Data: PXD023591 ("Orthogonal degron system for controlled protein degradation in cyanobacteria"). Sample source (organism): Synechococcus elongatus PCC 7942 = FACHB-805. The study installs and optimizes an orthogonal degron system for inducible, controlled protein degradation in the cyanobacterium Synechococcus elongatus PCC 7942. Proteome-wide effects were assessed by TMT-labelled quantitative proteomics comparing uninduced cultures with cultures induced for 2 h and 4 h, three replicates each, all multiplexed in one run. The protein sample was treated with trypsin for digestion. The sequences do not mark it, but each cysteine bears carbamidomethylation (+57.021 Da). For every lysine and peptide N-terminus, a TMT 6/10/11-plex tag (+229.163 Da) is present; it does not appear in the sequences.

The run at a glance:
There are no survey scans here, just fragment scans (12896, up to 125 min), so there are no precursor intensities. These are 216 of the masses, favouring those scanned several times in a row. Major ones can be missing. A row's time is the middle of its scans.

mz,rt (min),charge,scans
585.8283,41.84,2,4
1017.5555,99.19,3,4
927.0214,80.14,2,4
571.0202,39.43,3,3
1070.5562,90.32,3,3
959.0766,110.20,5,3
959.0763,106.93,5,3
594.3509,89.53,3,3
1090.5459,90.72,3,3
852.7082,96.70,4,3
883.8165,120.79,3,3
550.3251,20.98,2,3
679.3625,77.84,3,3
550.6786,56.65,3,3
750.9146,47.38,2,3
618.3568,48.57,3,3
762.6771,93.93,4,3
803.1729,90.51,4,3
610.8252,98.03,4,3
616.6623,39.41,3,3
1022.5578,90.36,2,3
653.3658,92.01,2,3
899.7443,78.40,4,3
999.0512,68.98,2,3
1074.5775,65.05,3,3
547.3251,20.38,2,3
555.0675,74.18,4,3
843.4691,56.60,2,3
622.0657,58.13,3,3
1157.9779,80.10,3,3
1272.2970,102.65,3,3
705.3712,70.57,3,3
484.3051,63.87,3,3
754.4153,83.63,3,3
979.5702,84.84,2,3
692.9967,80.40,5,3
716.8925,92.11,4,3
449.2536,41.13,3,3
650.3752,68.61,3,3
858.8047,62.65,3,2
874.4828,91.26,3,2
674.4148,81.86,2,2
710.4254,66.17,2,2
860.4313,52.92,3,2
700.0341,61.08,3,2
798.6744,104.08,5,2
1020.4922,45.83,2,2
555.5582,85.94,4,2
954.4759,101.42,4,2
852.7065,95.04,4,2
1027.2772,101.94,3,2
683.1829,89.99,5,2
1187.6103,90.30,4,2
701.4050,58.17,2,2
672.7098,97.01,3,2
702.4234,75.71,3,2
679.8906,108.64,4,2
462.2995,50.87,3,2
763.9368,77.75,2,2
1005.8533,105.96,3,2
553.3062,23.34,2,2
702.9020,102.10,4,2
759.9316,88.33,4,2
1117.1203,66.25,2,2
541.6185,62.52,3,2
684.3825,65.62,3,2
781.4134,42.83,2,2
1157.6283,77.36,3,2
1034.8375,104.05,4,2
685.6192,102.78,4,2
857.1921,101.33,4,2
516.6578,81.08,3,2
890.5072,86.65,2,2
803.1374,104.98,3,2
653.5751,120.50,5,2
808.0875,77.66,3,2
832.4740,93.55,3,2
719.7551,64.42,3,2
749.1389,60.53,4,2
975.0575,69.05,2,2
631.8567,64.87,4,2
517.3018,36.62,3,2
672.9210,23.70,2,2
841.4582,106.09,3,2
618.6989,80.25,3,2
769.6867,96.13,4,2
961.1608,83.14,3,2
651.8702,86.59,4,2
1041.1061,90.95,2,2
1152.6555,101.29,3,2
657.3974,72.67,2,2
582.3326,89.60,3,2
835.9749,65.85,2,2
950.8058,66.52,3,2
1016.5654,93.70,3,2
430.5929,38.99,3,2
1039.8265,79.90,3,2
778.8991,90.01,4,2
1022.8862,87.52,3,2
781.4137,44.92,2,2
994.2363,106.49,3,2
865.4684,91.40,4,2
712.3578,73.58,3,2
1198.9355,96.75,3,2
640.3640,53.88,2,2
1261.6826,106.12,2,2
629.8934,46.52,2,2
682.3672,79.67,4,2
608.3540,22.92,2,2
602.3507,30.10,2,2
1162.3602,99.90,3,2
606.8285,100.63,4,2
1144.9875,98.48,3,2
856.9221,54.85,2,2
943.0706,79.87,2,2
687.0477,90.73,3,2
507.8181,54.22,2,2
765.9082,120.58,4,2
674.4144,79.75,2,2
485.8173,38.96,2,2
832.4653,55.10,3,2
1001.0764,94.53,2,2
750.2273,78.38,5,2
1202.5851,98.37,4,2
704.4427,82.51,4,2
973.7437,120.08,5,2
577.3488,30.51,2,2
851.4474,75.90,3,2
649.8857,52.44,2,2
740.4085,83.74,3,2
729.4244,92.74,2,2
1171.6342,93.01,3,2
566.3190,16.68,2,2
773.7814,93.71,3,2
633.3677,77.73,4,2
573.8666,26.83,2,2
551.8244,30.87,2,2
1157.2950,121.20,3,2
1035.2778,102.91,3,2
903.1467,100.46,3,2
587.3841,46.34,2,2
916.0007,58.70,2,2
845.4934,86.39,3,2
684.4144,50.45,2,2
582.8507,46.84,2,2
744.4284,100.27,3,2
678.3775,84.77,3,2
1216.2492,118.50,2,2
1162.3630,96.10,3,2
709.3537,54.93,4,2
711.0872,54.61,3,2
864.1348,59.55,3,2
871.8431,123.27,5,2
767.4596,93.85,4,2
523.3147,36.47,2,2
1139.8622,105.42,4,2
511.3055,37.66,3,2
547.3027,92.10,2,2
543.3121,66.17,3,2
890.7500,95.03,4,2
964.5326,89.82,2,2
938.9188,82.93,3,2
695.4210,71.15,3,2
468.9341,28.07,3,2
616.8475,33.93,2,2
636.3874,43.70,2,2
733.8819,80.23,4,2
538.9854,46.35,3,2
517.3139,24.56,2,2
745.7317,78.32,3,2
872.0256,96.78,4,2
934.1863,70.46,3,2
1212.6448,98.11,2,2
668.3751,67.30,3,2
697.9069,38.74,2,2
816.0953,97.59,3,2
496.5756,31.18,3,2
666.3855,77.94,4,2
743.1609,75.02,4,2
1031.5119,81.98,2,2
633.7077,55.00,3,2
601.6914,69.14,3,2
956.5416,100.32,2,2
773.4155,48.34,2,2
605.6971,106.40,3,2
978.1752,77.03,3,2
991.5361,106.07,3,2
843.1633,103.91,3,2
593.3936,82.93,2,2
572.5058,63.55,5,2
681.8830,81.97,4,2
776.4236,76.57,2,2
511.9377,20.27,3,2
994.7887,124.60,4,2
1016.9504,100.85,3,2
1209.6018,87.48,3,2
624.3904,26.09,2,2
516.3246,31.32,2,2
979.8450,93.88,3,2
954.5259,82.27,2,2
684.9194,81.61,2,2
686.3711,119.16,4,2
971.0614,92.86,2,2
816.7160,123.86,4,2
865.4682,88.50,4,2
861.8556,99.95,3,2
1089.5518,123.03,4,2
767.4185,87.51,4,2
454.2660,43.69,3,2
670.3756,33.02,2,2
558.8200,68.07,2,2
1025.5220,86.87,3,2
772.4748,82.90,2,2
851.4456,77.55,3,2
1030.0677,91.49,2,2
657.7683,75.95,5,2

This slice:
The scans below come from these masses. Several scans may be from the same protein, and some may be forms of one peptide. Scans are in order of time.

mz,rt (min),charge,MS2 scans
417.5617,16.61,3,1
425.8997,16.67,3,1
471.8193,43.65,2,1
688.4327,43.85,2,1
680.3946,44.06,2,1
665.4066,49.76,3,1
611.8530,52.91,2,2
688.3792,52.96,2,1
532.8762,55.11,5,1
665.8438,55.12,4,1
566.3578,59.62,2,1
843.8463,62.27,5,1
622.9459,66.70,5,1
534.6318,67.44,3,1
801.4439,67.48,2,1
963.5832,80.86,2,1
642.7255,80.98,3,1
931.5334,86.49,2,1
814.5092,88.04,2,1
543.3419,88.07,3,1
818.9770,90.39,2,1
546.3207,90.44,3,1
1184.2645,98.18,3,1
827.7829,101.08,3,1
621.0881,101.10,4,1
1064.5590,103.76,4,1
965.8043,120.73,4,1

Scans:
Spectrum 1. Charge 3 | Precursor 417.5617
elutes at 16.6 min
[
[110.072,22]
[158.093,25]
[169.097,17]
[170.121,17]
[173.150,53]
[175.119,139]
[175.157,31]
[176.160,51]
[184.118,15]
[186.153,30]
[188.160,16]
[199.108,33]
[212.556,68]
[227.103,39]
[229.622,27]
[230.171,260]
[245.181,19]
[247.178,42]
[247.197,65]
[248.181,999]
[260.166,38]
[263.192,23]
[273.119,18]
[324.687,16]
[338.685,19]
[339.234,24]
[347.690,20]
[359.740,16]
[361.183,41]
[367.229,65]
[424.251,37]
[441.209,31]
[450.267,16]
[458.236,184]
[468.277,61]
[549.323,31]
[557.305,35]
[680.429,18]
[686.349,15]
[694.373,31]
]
Peptide call: HTPEVPADR
Match confidence: 99%
Next best: none
Explained peaks: 110.072 = H immonium | 158.093 = y1-NH3 | 175.119 = y1 | 184.118 = b1(2+) | 229.622 = y4(2+) | 230.171 = whole tag | 273.119 = y2-NH3 | 338.685 = b4-H2O(2+) | 339.234 = a1 | 347.690 = b4(2+) | 361.183 = y3 | 367.229 = b1 | 441.209 = y4-NH3 | 450.267 = b2-H2O | 458.236 = y4 | 468.277 = b2 | 557.305 = y5 | 686.349 = y6 | 694.373 = b4

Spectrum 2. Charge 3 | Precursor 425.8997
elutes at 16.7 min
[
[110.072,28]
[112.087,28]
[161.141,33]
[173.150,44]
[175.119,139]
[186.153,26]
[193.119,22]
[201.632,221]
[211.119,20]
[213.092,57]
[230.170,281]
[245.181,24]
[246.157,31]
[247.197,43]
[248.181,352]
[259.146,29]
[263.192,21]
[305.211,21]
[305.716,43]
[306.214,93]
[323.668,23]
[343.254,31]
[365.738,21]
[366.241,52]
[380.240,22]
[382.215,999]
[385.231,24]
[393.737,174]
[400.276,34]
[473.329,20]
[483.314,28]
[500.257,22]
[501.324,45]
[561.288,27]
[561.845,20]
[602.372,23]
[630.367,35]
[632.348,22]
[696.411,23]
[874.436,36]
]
Peptide call: LGTEEDARR
Match confidence: 99%
Next best: none
Explained peaks: 112.087 = R-NH3 immonium | 175.119 = y1 | 193.119 = y3-NH3(2+) | 201.632 = y3(2+) | 230.170 = whole tag | 259.146 = y4(2+) | 323.668 = y5(2+) | 343.254 = b1 | 385.231 = y3-NH3 | 400.276 = b2 | 473.329 = a3 | 483.314 = b3-H2O | 500.257 = y4-NH3 | 501.324 = b3 | 602.372 = a4 | 630.367 = b4 | 874.436 = b6

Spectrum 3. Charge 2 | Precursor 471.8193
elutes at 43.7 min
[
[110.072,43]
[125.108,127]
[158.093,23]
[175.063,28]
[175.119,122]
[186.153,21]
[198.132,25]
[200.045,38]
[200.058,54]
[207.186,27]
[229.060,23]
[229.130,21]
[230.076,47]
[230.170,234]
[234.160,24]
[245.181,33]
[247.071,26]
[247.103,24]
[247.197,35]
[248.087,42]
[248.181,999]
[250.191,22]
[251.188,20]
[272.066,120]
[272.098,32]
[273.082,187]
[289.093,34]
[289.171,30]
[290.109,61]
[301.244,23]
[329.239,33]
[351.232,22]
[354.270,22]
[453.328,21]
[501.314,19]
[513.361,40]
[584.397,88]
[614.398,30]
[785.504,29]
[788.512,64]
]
Peptide call: VIAALAR
Match confidence: 90%
Next best: none
Explained peaks: 158.093 = y1-NH3 | 175.119 = y1 | 229.130 = y2-NH3 | 230.170 = whole tag | 301.244 = a1 | 329.239 = b1 | 501.314 = y5 | 513.361 = b3 | 584.397 = b4 | 614.398 = y6

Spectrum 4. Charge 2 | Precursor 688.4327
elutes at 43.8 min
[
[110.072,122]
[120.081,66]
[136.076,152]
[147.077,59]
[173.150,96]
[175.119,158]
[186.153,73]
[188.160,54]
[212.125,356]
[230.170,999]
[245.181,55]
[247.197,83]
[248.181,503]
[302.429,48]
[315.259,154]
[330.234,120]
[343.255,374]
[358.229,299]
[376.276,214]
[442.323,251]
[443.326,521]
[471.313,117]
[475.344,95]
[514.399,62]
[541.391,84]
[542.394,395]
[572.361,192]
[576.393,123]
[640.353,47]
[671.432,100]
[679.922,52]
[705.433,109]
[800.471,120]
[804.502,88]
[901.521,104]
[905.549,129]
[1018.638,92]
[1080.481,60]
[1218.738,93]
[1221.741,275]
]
Peptide call: QLTVETVK
Match confidence: 99%
Next best: none
Explained peaks: 230.170 = whole tag | 330.234 = a1 | 358.229 = b1 | 376.276 = y1 | 471.313 = b2 | 475.344 = y2 | 572.361 = b3 | 576.393 = y3 | 671.432 = b4 | 679.922 = precursor-NH3(2+) | 705.433 = y4 | 800.471 = b5 | 804.502 = y5 | 901.521 = b6 | 905.549 = y6 | 1018.638 = y7

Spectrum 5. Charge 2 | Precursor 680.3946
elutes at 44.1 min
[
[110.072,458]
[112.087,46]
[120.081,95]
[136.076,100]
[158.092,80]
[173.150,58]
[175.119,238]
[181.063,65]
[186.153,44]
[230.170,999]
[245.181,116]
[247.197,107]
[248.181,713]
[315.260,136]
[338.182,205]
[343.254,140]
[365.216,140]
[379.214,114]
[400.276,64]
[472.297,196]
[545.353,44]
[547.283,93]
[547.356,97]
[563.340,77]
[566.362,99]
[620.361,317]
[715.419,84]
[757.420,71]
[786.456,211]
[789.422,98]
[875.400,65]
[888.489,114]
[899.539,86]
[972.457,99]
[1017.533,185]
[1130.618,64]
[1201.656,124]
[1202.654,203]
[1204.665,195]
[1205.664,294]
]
Peptide call: IEVSGAIAGGTR
Match confidence: 99%
Next best: none
Explained peaks: 112.087 = R-NH3 immonium | 158.092 = y1-NH3 | 175.119 = y1 | 230.170 = whole tag | 315.260 = a1 | 343.254 = b1 | 472.297 = b2 | 715.419 = b5 | 786.456 = b6 | 789.422 = y9 | 888.489 = y10 | 899.539 = b7 | 1017.533 = y11

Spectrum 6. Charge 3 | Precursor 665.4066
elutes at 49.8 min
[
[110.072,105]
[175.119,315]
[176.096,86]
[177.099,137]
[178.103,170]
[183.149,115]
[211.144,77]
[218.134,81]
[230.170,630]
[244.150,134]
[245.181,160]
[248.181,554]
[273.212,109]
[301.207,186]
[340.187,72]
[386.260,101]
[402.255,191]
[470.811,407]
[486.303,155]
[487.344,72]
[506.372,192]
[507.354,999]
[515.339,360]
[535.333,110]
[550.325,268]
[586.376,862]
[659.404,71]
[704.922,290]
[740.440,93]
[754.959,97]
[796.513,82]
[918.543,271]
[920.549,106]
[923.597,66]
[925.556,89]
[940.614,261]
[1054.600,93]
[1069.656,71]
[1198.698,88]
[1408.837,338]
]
Peptide call: ATLAPIEEPKPLTR
Match confidence: 99%
Next best: none
Explained peaks: 175.119 = y1 | 183.149 = int. PI-CO | 211.144 = int. PI | 230.170 = whole tag | 273.212 = a1 | 301.207 = b1 | 340.187 = int. PIE | 402.255 = b2 | 470.811 = y6(2+) | 486.303 = y4 | 487.344 = a3 | 515.339 = b3 | 535.333 = y7(2+) | 586.376 = b4 | 659.404 = precursor-H2O(3+) | 704.922 = y10(2+) | 740.440 = y11(2+) | 754.959 = b10(2+) | 796.513 = b6 | 925.556 = b7 | 940.614 = y6 | 1054.600 = b8 | 1069.656 = y7 | 1198.698 = y8 | 1408.837 = y10

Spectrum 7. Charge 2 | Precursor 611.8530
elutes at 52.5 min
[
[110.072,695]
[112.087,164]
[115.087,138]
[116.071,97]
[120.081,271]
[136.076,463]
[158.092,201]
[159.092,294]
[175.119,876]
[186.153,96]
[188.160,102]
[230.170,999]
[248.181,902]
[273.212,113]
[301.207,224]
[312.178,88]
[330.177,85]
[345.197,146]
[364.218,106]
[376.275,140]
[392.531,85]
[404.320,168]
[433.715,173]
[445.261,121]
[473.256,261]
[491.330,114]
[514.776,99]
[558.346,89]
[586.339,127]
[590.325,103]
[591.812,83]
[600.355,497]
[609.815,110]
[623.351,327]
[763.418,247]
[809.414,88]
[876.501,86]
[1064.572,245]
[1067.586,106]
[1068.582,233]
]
Peptide call: AIADYITAR
Match confidence: 99%
Next best: none
Explained peaks: 112.087 = R-NH3 immonium | 136.076 = Y immonium | 158.092 = y1-NH3 | 175.119 = y1 | 230.170 = whole tag | 273.212 = a1 | 301.207 = b1 | 312.178 = y5(2+) | 330.177 = y3-NH3 | 600.355 = b4 | 623.351 = y5 | 763.418 = b5 | 809.414 = y7 | 876.501 = b6

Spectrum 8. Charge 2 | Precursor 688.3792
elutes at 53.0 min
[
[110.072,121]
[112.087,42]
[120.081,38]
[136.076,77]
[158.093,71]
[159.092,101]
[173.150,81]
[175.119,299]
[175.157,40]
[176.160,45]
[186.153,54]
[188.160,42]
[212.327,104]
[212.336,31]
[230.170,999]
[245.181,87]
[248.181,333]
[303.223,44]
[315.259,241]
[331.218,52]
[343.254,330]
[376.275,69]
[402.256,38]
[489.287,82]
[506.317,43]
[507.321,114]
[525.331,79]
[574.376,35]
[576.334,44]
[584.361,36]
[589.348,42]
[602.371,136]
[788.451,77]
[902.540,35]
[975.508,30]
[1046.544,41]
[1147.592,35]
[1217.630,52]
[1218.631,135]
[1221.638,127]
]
Peptide call: TASLWLQGDR
Match confidence: 99%
Next best: none
Explained peaks: 112.087 = R-NH3 immonium | 158.093 = y1-NH3 | 159.092 = W immonium | 175.119 = y1 | 230.170 = whole tag | 303.223 = a1 | 331.218 = b1 | 402.256 = b2 | 489.287 = b3 | 574.376 = a4 | 584.361 = b4-H2O | 602.371 = b4 | 788.451 = b5

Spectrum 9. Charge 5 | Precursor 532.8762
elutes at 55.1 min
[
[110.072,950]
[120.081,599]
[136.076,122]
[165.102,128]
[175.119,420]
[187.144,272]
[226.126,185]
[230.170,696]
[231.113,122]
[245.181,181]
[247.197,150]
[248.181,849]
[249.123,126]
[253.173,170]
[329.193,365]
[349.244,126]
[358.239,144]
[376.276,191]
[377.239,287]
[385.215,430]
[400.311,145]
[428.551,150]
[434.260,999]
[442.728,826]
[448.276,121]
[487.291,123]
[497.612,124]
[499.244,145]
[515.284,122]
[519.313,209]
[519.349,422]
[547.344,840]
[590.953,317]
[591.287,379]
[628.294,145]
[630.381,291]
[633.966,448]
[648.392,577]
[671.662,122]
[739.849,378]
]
Peptide call: FGLTIEFQPDRQDDRFHPGR
Match confidence: 99%
Next best: none
Explained peaks: 110.072 = H immonium | 120.081 = F immonium | 165.102 = y3(2+) | 175.119 = y1 | 230.170 = whole tag | 329.193 = y3 | 349.244 = a1 | 377.239 = b1 | 385.215 = y6(2+) | 428.551 = y10(3+) | 434.260 = b2 | 442.728 = y7(2+) | 499.244 = y12(3+) | 519.349 = a3 | 547.344 = b3 | 590.953 = y14(3+) | 591.287 = y14(3+) M+1 | 630.381 = b4-H2O | 633.966 = y15(3+) | 648.392 = b4 | 671.662 = y16(3+) | 739.849 = y12-NH3(2+)

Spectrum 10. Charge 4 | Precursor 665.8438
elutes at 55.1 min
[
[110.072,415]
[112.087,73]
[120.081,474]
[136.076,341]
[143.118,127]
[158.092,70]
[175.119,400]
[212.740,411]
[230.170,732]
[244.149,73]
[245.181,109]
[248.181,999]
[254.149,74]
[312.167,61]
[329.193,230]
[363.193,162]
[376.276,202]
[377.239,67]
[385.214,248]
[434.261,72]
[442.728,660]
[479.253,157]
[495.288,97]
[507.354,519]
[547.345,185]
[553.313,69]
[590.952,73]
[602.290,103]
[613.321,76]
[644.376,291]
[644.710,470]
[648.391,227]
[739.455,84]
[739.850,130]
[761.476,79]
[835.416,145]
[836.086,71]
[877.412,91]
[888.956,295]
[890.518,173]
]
Same neutral mass as scan 9, at another charge and at about the same time. Recurring here: that scan's b2, b3, b4, y1, y3, y6(2+), y7(2+) and y14(3+).
Peptide call: FGLTIEFQPDRQDDRFHPGR
Match confidence: 99%
Next best: none
Explained peaks: 110.072 = H immonium | 112.087 = R-NH3 immonium | 120.081 = F immonium | 158.092 = y1-NH3 | 175.119 = y1 | 230.170 = whole tag | 312.167 = y3-NH3 | 329.193 = y3 | 377.239 = b1 | 385.214 = y6(2+) | 434.261 = b2 | 442.728 = y7(2+) | 547.345 = b3 | 590.952 = y14(3+) | 613.321 = y5 | 648.391 = b4 | 739.850 = y12-NH3(2+) | 761.476 = b5 | 877.412 = y14-NH3(2+) | 888.956 = b13(2+) | 890.518 = b6

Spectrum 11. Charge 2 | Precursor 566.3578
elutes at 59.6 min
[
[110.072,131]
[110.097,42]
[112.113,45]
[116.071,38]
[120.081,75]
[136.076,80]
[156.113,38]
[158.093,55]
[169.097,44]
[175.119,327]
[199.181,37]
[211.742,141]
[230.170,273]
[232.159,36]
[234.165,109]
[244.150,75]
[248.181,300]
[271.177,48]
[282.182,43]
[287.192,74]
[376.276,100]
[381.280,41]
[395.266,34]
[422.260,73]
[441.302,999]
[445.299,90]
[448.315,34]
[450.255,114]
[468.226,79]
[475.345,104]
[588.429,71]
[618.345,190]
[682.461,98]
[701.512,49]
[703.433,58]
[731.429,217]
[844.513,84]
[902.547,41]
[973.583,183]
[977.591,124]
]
Peptide call: GYPALLLR
Match confidence: 99%
Next best: none
Explained peaks: 136.076 = Y immonium | 158.093 = y1-NH3 | 175.119 = y1 | 230.170 = whole tag | 271.177 = y2-NH3 | 282.182 = int. PAL | 287.192 = b1 | 395.266 = int. PALL | 422.260 = a2 | 450.255 = b2 | 618.345 = b4 | 682.461 = y6 | 703.433 = a5 | 731.429 = b5 | 844.513 = b6

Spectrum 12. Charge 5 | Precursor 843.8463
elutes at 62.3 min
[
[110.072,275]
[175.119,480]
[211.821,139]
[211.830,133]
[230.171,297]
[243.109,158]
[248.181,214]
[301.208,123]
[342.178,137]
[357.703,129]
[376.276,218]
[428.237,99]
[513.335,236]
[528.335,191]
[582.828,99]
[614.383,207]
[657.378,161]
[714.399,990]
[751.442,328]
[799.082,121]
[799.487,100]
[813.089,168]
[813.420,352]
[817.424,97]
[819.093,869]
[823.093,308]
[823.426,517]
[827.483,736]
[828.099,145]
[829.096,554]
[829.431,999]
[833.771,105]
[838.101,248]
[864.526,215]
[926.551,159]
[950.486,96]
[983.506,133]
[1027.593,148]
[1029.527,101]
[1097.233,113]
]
Peptide call: AVGAEGLVGGQVVDLQSEGRDDVNLETLHYIHTHK
Match confidence: 90%
Next best: none
Explained peaks: 110.072 = H immonium | 230.171 = whole tag | 243.109 = int. GGQ | 301.208 = b1 | 342.178 = int. VGGQ | 376.276 = y1 | 513.335 = y2 | 528.335 = b4 | 582.828 = y7(2+) | 614.383 = y3 | 657.378 = b5 | 714.399 = b6 | 751.442 = y4 | 799.487 = a7 | 827.483 = b7 | 864.526 = y5 | 926.551 = b8 | 950.486 = y22(3+) | 983.506 = y23(3+) | 1027.593 = y6 | 1097.233 = y27(3+)

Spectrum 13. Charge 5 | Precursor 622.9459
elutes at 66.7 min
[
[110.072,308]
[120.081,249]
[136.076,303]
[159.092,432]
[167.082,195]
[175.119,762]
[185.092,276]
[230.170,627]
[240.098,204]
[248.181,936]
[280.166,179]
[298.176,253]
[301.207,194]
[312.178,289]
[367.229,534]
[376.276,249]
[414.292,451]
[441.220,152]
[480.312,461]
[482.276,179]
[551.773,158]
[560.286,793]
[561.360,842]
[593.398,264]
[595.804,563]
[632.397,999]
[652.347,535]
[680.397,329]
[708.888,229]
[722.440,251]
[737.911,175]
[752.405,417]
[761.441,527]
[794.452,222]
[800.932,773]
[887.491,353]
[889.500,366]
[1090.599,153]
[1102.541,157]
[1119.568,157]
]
Peptide call: HLLETGTEQVWLDLRPIPAATVEHR
Match confidence: 99%
Next best: none
Explained peaks: 110.072 = H immonium | 159.092 = W immonium | 175.119 = y1 | 230.170 = whole tag | 312.178 = y2 | 367.229 = b1 | 441.220 = y3 | 480.312 = b2 | 482.276 = b7-H2O(2+) | 593.398 = b3 | 680.397 = y12(2+) | 722.440 = b4 | 737.911 = y13(2+) | 794.452 = y14(2+) | 887.491 = y15(2+) | 1090.599 = y10

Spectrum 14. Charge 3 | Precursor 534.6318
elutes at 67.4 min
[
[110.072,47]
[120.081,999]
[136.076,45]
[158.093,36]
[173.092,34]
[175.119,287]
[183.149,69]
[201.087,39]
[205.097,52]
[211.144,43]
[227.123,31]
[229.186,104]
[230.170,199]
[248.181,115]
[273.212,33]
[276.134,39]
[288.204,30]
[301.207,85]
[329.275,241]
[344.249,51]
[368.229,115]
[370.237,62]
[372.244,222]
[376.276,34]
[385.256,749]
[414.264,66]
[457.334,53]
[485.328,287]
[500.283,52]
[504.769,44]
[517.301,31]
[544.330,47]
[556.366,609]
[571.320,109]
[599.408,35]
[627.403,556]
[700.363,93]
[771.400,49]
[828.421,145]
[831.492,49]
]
Peptide call: AAIAAFGAEADPLR
Match confidence: 99%
Next best: none
Explained peaks: 120.081 = F immonium | 158.093 = y1-NH3 | 173.092 = int. AE-CO | 175.119 = y1 | 183.149 = int. PL-CO | 201.087 = int. AE | 205.097 = int. FG | 211.144 = int. PL | 230.170 = whole tag | 273.212 = a1 | 276.134 = int. AFG | 288.204 = y2 | 301.207 = b1 | 344.249 = a2 | 368.229 = y3-NH3 | 372.244 = b2 | 385.256 = y3 | 457.334 = a3 | 485.328 = b3 | 500.283 = y4 | 556.366 = b4 | 571.320 = y5 | 599.408 = a5 | 627.403 = b5 | 700.363 = y6 | 771.400 = y7 | 828.421 = y8 | 831.492 = b7

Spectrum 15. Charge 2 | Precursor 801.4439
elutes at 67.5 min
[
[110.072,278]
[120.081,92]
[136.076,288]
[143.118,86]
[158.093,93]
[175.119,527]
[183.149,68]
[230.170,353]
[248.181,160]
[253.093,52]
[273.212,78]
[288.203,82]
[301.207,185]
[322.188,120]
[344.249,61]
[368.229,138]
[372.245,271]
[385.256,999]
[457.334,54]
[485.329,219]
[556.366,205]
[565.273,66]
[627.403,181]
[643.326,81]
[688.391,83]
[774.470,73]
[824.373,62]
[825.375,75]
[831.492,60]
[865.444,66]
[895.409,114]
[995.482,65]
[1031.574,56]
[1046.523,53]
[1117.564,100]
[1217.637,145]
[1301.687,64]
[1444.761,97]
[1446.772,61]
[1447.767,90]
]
Same neutral mass as scan 14, at another charge and at about the same time. The peaks in common include scan 14's b2, b3, b4, b5, b7, y1, y2 and y3.
Peptide call: AAIAAFGAEADPLR
Match confidence: 99%
Next best: none
Explained peaks: 120.081 = F immonium | 158.093 = y1-NH3 | 175.119 = y1 | 230.170 = whole tag | 273.212 = a1 | 288.203 = y2 | 301.207 = b1 | 344.249 = a2 | 368.229 = y3-NH3 | 372.245 = b2 | 385.256 = y3 | 457.334 = a3 | 485.329 = b3 | 556.366 = b4 | 627.403 = b5 | 774.470 = b6 | 831.492 = b7 | 1031.574 = b9 | 1046.523 = y10 | 1117.564 = y11 | 1217.637 = b11 | 1301.687 = y13

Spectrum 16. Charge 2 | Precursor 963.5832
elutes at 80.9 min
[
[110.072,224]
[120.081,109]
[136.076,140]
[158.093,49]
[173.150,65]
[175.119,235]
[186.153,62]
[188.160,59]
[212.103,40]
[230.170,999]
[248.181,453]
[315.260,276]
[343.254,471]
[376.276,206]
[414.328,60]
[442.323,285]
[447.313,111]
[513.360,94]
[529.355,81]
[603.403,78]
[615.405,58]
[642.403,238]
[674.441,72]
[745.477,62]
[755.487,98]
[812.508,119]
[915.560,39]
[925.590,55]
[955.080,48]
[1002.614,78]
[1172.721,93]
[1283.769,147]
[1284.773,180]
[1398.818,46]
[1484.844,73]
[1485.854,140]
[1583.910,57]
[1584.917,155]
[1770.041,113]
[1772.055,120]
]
Peptide call: IVSNPGTITGSIGVILR
Match confidence: 90%
Next best: none
Explained peaks: 158.093 = y1-NH3 | 175.119 = y1 | 230.170 = whole tag | 315.260 = a1 | 343.254 = b1 | 414.328 = a2 | 442.323 = b2 | 529.355 = b3 | 915.560 = y9 | 1283.769 = y13 | 1284.773 = y13 M+1 | 1484.844 = y15 | 1583.910 = y16

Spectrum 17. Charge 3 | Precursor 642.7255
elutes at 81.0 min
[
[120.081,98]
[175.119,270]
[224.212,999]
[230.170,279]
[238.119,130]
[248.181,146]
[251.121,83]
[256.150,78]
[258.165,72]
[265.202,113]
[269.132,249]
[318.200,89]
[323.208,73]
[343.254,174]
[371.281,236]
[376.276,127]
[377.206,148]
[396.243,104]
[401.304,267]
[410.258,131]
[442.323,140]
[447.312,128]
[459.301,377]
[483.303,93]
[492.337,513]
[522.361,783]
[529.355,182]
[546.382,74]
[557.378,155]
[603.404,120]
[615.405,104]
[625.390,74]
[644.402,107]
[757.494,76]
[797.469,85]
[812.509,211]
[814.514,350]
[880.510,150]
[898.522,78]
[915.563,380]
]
Same neutral mass as scan 16, at another charge and at about the same time. The peaks in common include scan 16's b1, b2, b3, y1 and y9.
Peptide call: IVSNPGTITGSIGVILR
Match confidence: 99%
Next best: none
Explained peaks: 175.119 = y1 | 230.170 = whole tag | 343.254 = b1 | 442.323 = b2 | 529.355 = b3 | 557.378 = y5 | 625.390 = b4-H2O | 757.494 = y7 | 797.469 = b6 | 814.514 = y8 | 880.510 = b7-H2O | 898.522 = b7 | 915.563 = y9

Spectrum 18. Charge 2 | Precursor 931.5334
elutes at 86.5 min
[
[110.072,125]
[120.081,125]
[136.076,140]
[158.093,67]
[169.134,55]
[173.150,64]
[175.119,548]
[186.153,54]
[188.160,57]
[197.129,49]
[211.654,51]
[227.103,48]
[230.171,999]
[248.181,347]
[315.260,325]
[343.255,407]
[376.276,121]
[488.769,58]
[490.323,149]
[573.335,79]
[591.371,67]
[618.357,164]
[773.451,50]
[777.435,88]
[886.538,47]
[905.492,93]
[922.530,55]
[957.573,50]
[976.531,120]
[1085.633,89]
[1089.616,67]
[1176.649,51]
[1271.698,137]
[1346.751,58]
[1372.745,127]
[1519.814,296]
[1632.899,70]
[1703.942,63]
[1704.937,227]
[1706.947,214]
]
Peptide call: IFTGEQALSLGLIDR
Match confidence: 99%
Next best: none
Explained peaks: 120.081 = F immonium | 158.093 = y1-NH3 | 175.119 = y1 | 230.171 = whole tag | 315.260 = a1 | 343.255 = b1 | 490.323 = b2 | 573.335 = y5 | 591.371 = b3 | 773.451 = y7 | 777.435 = b5 | 886.538 = y8 | 905.492 = b6 | 922.530 = precursor-H2O(2+) | 957.573 = y9 | 976.531 = b7 | 1085.633 = y10 | 1089.616 = b8 | 1176.649 = b9 | 1271.698 = y12 | 1346.751 = b11 | 1372.745 = y13 | 1519.814 = y14

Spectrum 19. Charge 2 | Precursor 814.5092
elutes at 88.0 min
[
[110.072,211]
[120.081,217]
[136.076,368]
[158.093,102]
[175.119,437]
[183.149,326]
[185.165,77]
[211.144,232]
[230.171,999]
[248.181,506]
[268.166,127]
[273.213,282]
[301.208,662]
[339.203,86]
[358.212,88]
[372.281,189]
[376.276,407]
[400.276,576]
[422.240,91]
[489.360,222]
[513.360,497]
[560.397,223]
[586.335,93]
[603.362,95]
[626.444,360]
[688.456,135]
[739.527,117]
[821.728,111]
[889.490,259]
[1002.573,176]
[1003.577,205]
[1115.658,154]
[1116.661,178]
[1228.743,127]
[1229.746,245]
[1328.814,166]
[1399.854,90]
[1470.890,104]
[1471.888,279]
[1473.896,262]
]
Peptide call: AVLLIGSAAPLFAR
Match confidence: 99%
Next best: none
Explained peaks: 120.081 = F immonium | 158.093 = y1-NH3 | 175.119 = y1 | 183.149 = int. PL-CO | 211.144 = int. PL | 230.171 = whole tag | 273.213 = a1 | 301.208 = b1 | 358.212 = int. PLF | 372.281 = a2 | 400.276 = b2 | 513.360 = b3 | 586.335 = y5-NH3 | 603.362 = y5 | 626.444 = b4 | 739.527 = b5 | 889.490 = y9 | 1002.573 = y10 | 1003.577 = y10 M+1 | 1115.658 = y11 | 1116.661 = y11 M+1 | 1228.743 = y12

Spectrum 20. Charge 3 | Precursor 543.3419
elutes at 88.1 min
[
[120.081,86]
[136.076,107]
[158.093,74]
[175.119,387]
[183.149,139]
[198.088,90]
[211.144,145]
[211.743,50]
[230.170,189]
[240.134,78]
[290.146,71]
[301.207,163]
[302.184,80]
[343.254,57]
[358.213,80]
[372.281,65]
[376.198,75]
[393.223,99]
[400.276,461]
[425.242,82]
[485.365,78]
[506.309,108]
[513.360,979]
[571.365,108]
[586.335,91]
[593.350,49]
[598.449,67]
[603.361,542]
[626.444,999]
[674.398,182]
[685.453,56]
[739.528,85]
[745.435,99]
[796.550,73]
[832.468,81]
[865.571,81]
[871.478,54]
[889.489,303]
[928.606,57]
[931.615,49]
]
The same neutral mass as scan 19, at another charge and at about the same time. The peaks in common include scan 19's b1, b2, b3, b4, b5, y1, y5 and y9.
Peptide call: AVLLIGSAAPLFAR
Match confidence: 99%
Next best: none
Explained peaks: 120.081 = F immonium | 158.093 = y1-NH3 | 175.119 = y1 | 183.149 = int. PL-CO | 211.144 = int. PL | 230.170 = whole tag | 240.134 = int. AAP | 301.207 = b1 | 302.184 = y5(2+) | 358.213 = int. PLF | 372.281 = a2 | 376.198 = y3-NH3 | 393.223 = y3 | 400.276 = b2 | 485.365 = a3 | 506.309 = y4 | 513.360 = b3 | 586.335 = y5-NH3 | 598.449 = a4 | 603.361 = y5 | 626.444 = b4 | 674.398 = y6 | 739.528 = b5 | 745.435 = y7 | 796.550 = b6 | 832.468 = y8 | 865.571 = b7-H2O | 871.478 = y9-H2O | 889.489 = y9

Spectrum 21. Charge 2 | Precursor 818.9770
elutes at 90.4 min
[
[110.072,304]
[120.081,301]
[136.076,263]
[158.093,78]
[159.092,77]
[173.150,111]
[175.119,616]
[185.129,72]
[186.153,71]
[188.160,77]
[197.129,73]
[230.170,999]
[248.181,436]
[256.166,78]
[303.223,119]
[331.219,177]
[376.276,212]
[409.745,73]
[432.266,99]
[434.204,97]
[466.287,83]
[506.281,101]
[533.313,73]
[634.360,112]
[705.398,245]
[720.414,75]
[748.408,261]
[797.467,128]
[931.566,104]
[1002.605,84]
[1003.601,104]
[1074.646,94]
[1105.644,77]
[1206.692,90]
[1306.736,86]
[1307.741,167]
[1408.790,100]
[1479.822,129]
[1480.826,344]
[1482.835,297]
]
Peptide call: TTTTALIAAIFER
Match confidence: 99%
Next best: none
Explained peaks: 120.081 = F immonium | 158.093 = y1-NH3 | 175.119 = y1 | 230.170 = whole tag | 256.166 = int. IAA | 303.223 = a1 | 331.219 = b1 | 432.266 = b2 | 434.204 = y3-NH3 | 533.313 = b3 | 634.360 = b4 | 705.398 = b5 | 931.566 = b7 | 1002.605 = b8 | 1003.601 = y9 | 1306.736 = y12

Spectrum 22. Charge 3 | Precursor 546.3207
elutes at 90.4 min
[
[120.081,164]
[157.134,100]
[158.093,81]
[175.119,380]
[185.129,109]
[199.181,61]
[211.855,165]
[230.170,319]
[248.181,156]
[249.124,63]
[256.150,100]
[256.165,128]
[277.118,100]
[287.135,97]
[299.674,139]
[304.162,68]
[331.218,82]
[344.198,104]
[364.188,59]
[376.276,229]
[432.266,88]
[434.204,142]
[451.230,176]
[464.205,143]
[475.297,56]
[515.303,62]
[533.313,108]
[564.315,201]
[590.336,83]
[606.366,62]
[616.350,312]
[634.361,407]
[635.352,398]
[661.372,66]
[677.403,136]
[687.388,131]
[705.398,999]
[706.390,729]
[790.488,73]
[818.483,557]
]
Same neutral mass as scan 21, at another charge and at about the same time. Shared peaks include that scan's b1, b2, b3, b4, b5 and y1.
Peptide call: TTTTALIAAIFER
Match confidence: 99%
Next best: none
Explained peaks: 120.081 = F immonium | 157.134 = int. AL-CO | 158.093 = y1-NH3 | 175.119 = y1 | 185.129 = int. AL | 230.170 = whole tag | 249.124 = int. FE-CO | 256.165 = int. IAA | 277.118 = int. FE | 287.135 = y2-NH3 | 304.162 = y2 | 331.218 = b1 | 432.266 = b2 | 434.204 = y3-NH3 | 451.230 = y3 | 515.303 = b3-H2O | 533.313 = b3 | 564.315 = y4 | 606.366 = a4 | 616.350 = b4-H2O | 634.361 = b4 | 635.352 = y5 | 677.403 = a5 | 687.388 = b5-H2O | 705.398 = b5 | 706.390 = y6 | 790.488 = a6 | 818.483 = b6

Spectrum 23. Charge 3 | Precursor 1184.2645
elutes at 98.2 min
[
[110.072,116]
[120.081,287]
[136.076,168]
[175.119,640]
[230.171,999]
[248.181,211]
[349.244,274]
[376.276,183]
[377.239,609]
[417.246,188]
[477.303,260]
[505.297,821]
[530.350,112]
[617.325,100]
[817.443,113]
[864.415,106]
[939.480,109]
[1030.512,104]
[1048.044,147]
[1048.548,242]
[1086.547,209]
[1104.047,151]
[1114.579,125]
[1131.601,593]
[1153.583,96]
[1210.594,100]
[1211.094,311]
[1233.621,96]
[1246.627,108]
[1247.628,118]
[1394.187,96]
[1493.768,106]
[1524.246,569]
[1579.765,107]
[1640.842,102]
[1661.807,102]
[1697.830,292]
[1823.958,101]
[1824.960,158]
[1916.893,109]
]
Peptide call: FQPYSSFPASDRDLAFFVDQSVTVAELER
Match confidence: 90%
Next best: none
Explained peaks: 120.081 = F immonium | 136.076 = Y immonium | 175.119 = y1 | 230.171 = whole tag | 349.244 = a1 | 377.239 = b1 | 417.246 = y3 | 477.303 = a2 | 505.297 = b2 | 617.325 = y5 | 817.443 = y7 | 864.415 = b13(2+) | 939.480 = b6 | 1048.044 = y18(2+) | 1048.548 = y18(2+) M+1 | 1086.547 = b7 | 1114.579 = y10-NH3 | 1131.601 = y10 | 1210.594 = b19(2+) | 1246.627 = y11 | 1247.628 = y11 M+1 | 1823.958 = y16 | 1824.960 = y16 M+1

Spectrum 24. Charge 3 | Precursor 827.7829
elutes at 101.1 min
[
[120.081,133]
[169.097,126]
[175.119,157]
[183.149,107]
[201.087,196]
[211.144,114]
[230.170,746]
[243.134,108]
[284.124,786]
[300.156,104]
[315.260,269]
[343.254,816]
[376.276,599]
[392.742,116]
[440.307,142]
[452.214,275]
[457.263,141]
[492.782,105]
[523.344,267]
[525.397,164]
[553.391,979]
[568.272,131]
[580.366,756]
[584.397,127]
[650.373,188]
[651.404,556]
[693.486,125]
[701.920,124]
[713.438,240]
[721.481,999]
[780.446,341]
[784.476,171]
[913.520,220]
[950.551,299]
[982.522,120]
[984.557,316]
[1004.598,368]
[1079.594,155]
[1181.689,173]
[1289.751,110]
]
Peptide call: LAGIEAEAIAEAMANFPGIAHR
Match confidence: 90%
Next best: none
Explained peaks: 120.081 = F immonium | 175.119 = y1 | 230.170 = whole tag | 300.156 = int. GIE | 315.260 = a1 | 343.254 = b1 | 584.397 = b4 | 650.373 = y6 | 713.438 = b5 | 784.476 = b6 | 913.520 = b7 | 982.522 = y9 | 984.557 = b8

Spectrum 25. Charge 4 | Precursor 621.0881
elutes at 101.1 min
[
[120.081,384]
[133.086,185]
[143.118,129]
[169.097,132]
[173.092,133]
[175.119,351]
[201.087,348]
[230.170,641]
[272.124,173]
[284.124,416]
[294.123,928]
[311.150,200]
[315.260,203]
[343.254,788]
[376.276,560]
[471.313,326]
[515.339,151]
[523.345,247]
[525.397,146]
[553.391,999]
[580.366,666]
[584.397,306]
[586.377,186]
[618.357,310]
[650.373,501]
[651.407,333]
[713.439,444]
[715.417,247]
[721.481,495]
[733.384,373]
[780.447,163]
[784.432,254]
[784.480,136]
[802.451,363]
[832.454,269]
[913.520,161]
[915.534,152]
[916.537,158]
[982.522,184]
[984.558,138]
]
Same neutral mass as scan 24, at another charge and at about the same time. The peaks in common include scan 24's b4, b5, b6, b7, b8, y1, y6 and y9.
Peptide call: LAGIEAEAIAEAMANFPGIAHR
Match confidence: 90%
Next best: none
Explained peaks: 120.081 = F immonium | 175.119 = y1 | 230.170 = whole tag | 272.124 = int. AEA | 315.260 = a1 | 343.254 = b1 | 471.313 = b3 | 584.397 = b4 | 650.373 = y6 | 713.439 = b5 | 784.480 = b6 | 913.520 = b7 | 982.522 = y9 | 984.558 = b8
Another precursor seems to contribute: LTAAESLLVNGSISVR/3 at m/z 620.37, with 515.339 = b3 | 586.377 = b4 | 618.357 = y6 | 715.417 = b5 | 802.451 = b6 | 915.534 = b7

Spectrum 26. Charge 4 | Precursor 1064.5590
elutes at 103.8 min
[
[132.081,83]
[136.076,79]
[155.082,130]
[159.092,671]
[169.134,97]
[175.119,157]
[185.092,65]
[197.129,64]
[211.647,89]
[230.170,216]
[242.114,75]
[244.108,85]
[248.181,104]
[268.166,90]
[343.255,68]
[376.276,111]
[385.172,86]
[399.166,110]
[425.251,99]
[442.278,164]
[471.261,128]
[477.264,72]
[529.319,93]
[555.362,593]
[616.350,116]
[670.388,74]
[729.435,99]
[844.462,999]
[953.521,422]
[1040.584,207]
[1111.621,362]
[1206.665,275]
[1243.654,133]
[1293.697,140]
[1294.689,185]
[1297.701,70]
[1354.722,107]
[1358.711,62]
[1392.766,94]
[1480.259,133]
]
Peptide call: LGESLDPVAWGWQTPEQRPNCIVVSPGVPWDLPGLR
Match confidence: 99%
Next best: none
Explained peaks: 155.082 = int. PG | 159.092 = W immonium | 169.134 = int. PV-CO | 175.119 = y1 | 185.092 = int. SP | 197.129 = int. PV | 230.170 = whole tag | 242.114 = int. SPG | 244.108 = int. WG | 268.166 = int. PVA | 343.255 = b1 | 399.166 = int. PWD | 425.251 = y4-NH3 | 442.278 = y4 | 477.264 = y8(2+) | 529.319 = b3 | 555.362 = y5 | 616.350 = b4 | 670.388 = y6 | 729.435 = b5 | 844.462 = b6 | 953.521 = y8 | 1040.584 = b8 | 1111.621 = b9 | 1206.665 = y11 | 1243.654 = y22(2+) | 1293.697 = y12 | 1294.689 = y12 M+1 | 1297.701 = b10 | 1354.722 = b11 | 1392.766 = y13

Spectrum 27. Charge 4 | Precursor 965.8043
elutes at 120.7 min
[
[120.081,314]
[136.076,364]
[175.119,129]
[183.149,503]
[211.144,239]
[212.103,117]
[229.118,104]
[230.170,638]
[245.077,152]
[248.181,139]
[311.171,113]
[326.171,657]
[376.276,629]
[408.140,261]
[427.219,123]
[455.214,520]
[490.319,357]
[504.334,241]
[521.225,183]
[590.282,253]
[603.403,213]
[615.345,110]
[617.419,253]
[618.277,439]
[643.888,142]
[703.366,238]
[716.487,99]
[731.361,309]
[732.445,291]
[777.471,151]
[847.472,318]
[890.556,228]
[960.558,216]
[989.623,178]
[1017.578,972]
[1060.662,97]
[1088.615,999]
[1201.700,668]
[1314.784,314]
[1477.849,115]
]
Peptide call: LYDTVFEVVVFTIAIMGVRYLLANEPLSTK
Match confidence: 60%
Next best: none
Explained peaks: 120.081 = F immonium | 136.076 = Y immonium | 230.170 = whole tag | 376.276 = y1 | 427.219 = int. EPLS | 1017.578 = y7 | 1088.615 = y8 | 1201.700 = y9 | 1314.784 = y10 | 1477.849 = y11

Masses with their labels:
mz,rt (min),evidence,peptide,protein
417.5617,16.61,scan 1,HTPEVPADR,dimethylallyltranstransferase (Q31Q61)
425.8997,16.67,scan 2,LGTEEDARR,Signal peptide peptidase A. Serine peptidase. MEROPS family S49 (Q31LX3)
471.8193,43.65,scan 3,VIAALAR,dimethylallyltranstransferase (Q31Q61)
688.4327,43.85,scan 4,QLTVETVK,Signal peptide peptidase A. Serine peptidase. MEROPS family S49 (Q31LX3)
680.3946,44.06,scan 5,IEVSGAIAGGTR,Signal peptide peptidase A. Serine peptidase. MEROPS family S49 (Q31LX3)
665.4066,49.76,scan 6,ATLAPIEEPKPLTR,Signal peptide peptidase A. Serine peptidase. MEROPS family S49 (Q31LX3)
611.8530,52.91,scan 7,AIADYITAR,dimethylallyltranstransferase (Q31Q61)
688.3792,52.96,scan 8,TASLWLQGDR,pheT
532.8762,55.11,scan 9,FGLTIEFQPDRQDDRFHPGR,pheT
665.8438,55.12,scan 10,FGLTIEFQPDRQDDRFHPGR,pheT
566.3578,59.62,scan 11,GYPALLLR,Signal peptide peptidase A. Serine peptidase. MEROPS family S49 (Q31LX3)
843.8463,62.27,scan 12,AVGAEGLVGGQVVDLQSEGRDDVNLETLHYIHTHK,dimethylallyltranstransferase (Q31Q61)
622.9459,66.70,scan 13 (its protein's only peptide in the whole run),HLLETGTEQVWLDLRPIPAATVEHR,L-aspartate oxidase (Q31M08) (rests on one peptide)
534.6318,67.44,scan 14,AAIAAFGAEADPLR,dimethylallyltranstransferase (Q31Q61)
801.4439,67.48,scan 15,AAIAAFGAEADPLR,dimethylallyltranstransferase (Q31Q61)
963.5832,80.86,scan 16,IVSNPGTITGSIGVILR,Signal peptide peptidase A. Serine peptidase. MEROPS family S49 (Q31LX3)
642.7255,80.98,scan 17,IVSNPGTITGSIGVILR,Signal peptide peptidase A. Serine peptidase. MEROPS family S49 (Q31LX3)
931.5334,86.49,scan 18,IFTGEQALSLGLIDR,Signal peptide peptidase A. Serine peptidase. MEROPS family S49 (Q31LX3)
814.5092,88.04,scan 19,AVLLIGSAAPLFAR,murD
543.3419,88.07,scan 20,AVLLIGSAAPLFAR,murD
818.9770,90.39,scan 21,TTTTALIAAIFER,murD
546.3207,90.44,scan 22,TTTTALIAAIFER,murD
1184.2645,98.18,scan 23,FQPYSSFPASDRDLAFFVDQSVTVAELER,pheT
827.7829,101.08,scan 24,LAGIEAEAIAEAMANFPGIAHR,murD
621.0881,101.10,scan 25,LAGIEAEAIAEAMANFPGIAHR,murD
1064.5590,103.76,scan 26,LGESLDPVAWGWQTPEQRPNCIVVSPGVPWDLPGLR,murD
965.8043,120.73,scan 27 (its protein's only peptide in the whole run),LYDTVFEVVVFTIAIMGVRYLLANEPLSTK (uncertain),"Multicomponent Na+:H+ antiporter subunit B (Q31N71), if the peptide is right (rests on one peptide)"

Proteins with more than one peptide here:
- Scans 1, 3, 7, 12, 14 and 15: 5 peptides of dimethylallyltranstransferase (Synpcc7942_0776, Q31Q61). These scans cover residues 134-142, 146-187 and 277-299 of its 301 residues.
- Scans 2, 4, 5, 6, 11, 16, 17 and 18: 7 peptides of Signal peptide peptidase A. Serine peptidase. MEROPS family S49 (Synpcc7942_1916, Q31LX3). These scans cover residues 16-27, 41-48, 99-115, 176-183, 190-213 and 226-239 of its 270 residues.
- Scans 8, 9, 10 and 23: 3 peptides of Phenylalanine--tRNA ligase beta subunit (pheT, P74764). These scans cover residues 638-667 and 712-740 of its 810 residues.
- Scans 19, 20, 21, 22, 24, 25 and 26: 4 peptides of UDP-N-acetylmuramoylalanine--D-glutamate ligase (murD, Q31MM2). These scans cover residues 50-85, 121-133, 300-321 and 382-395 of its 463 residues.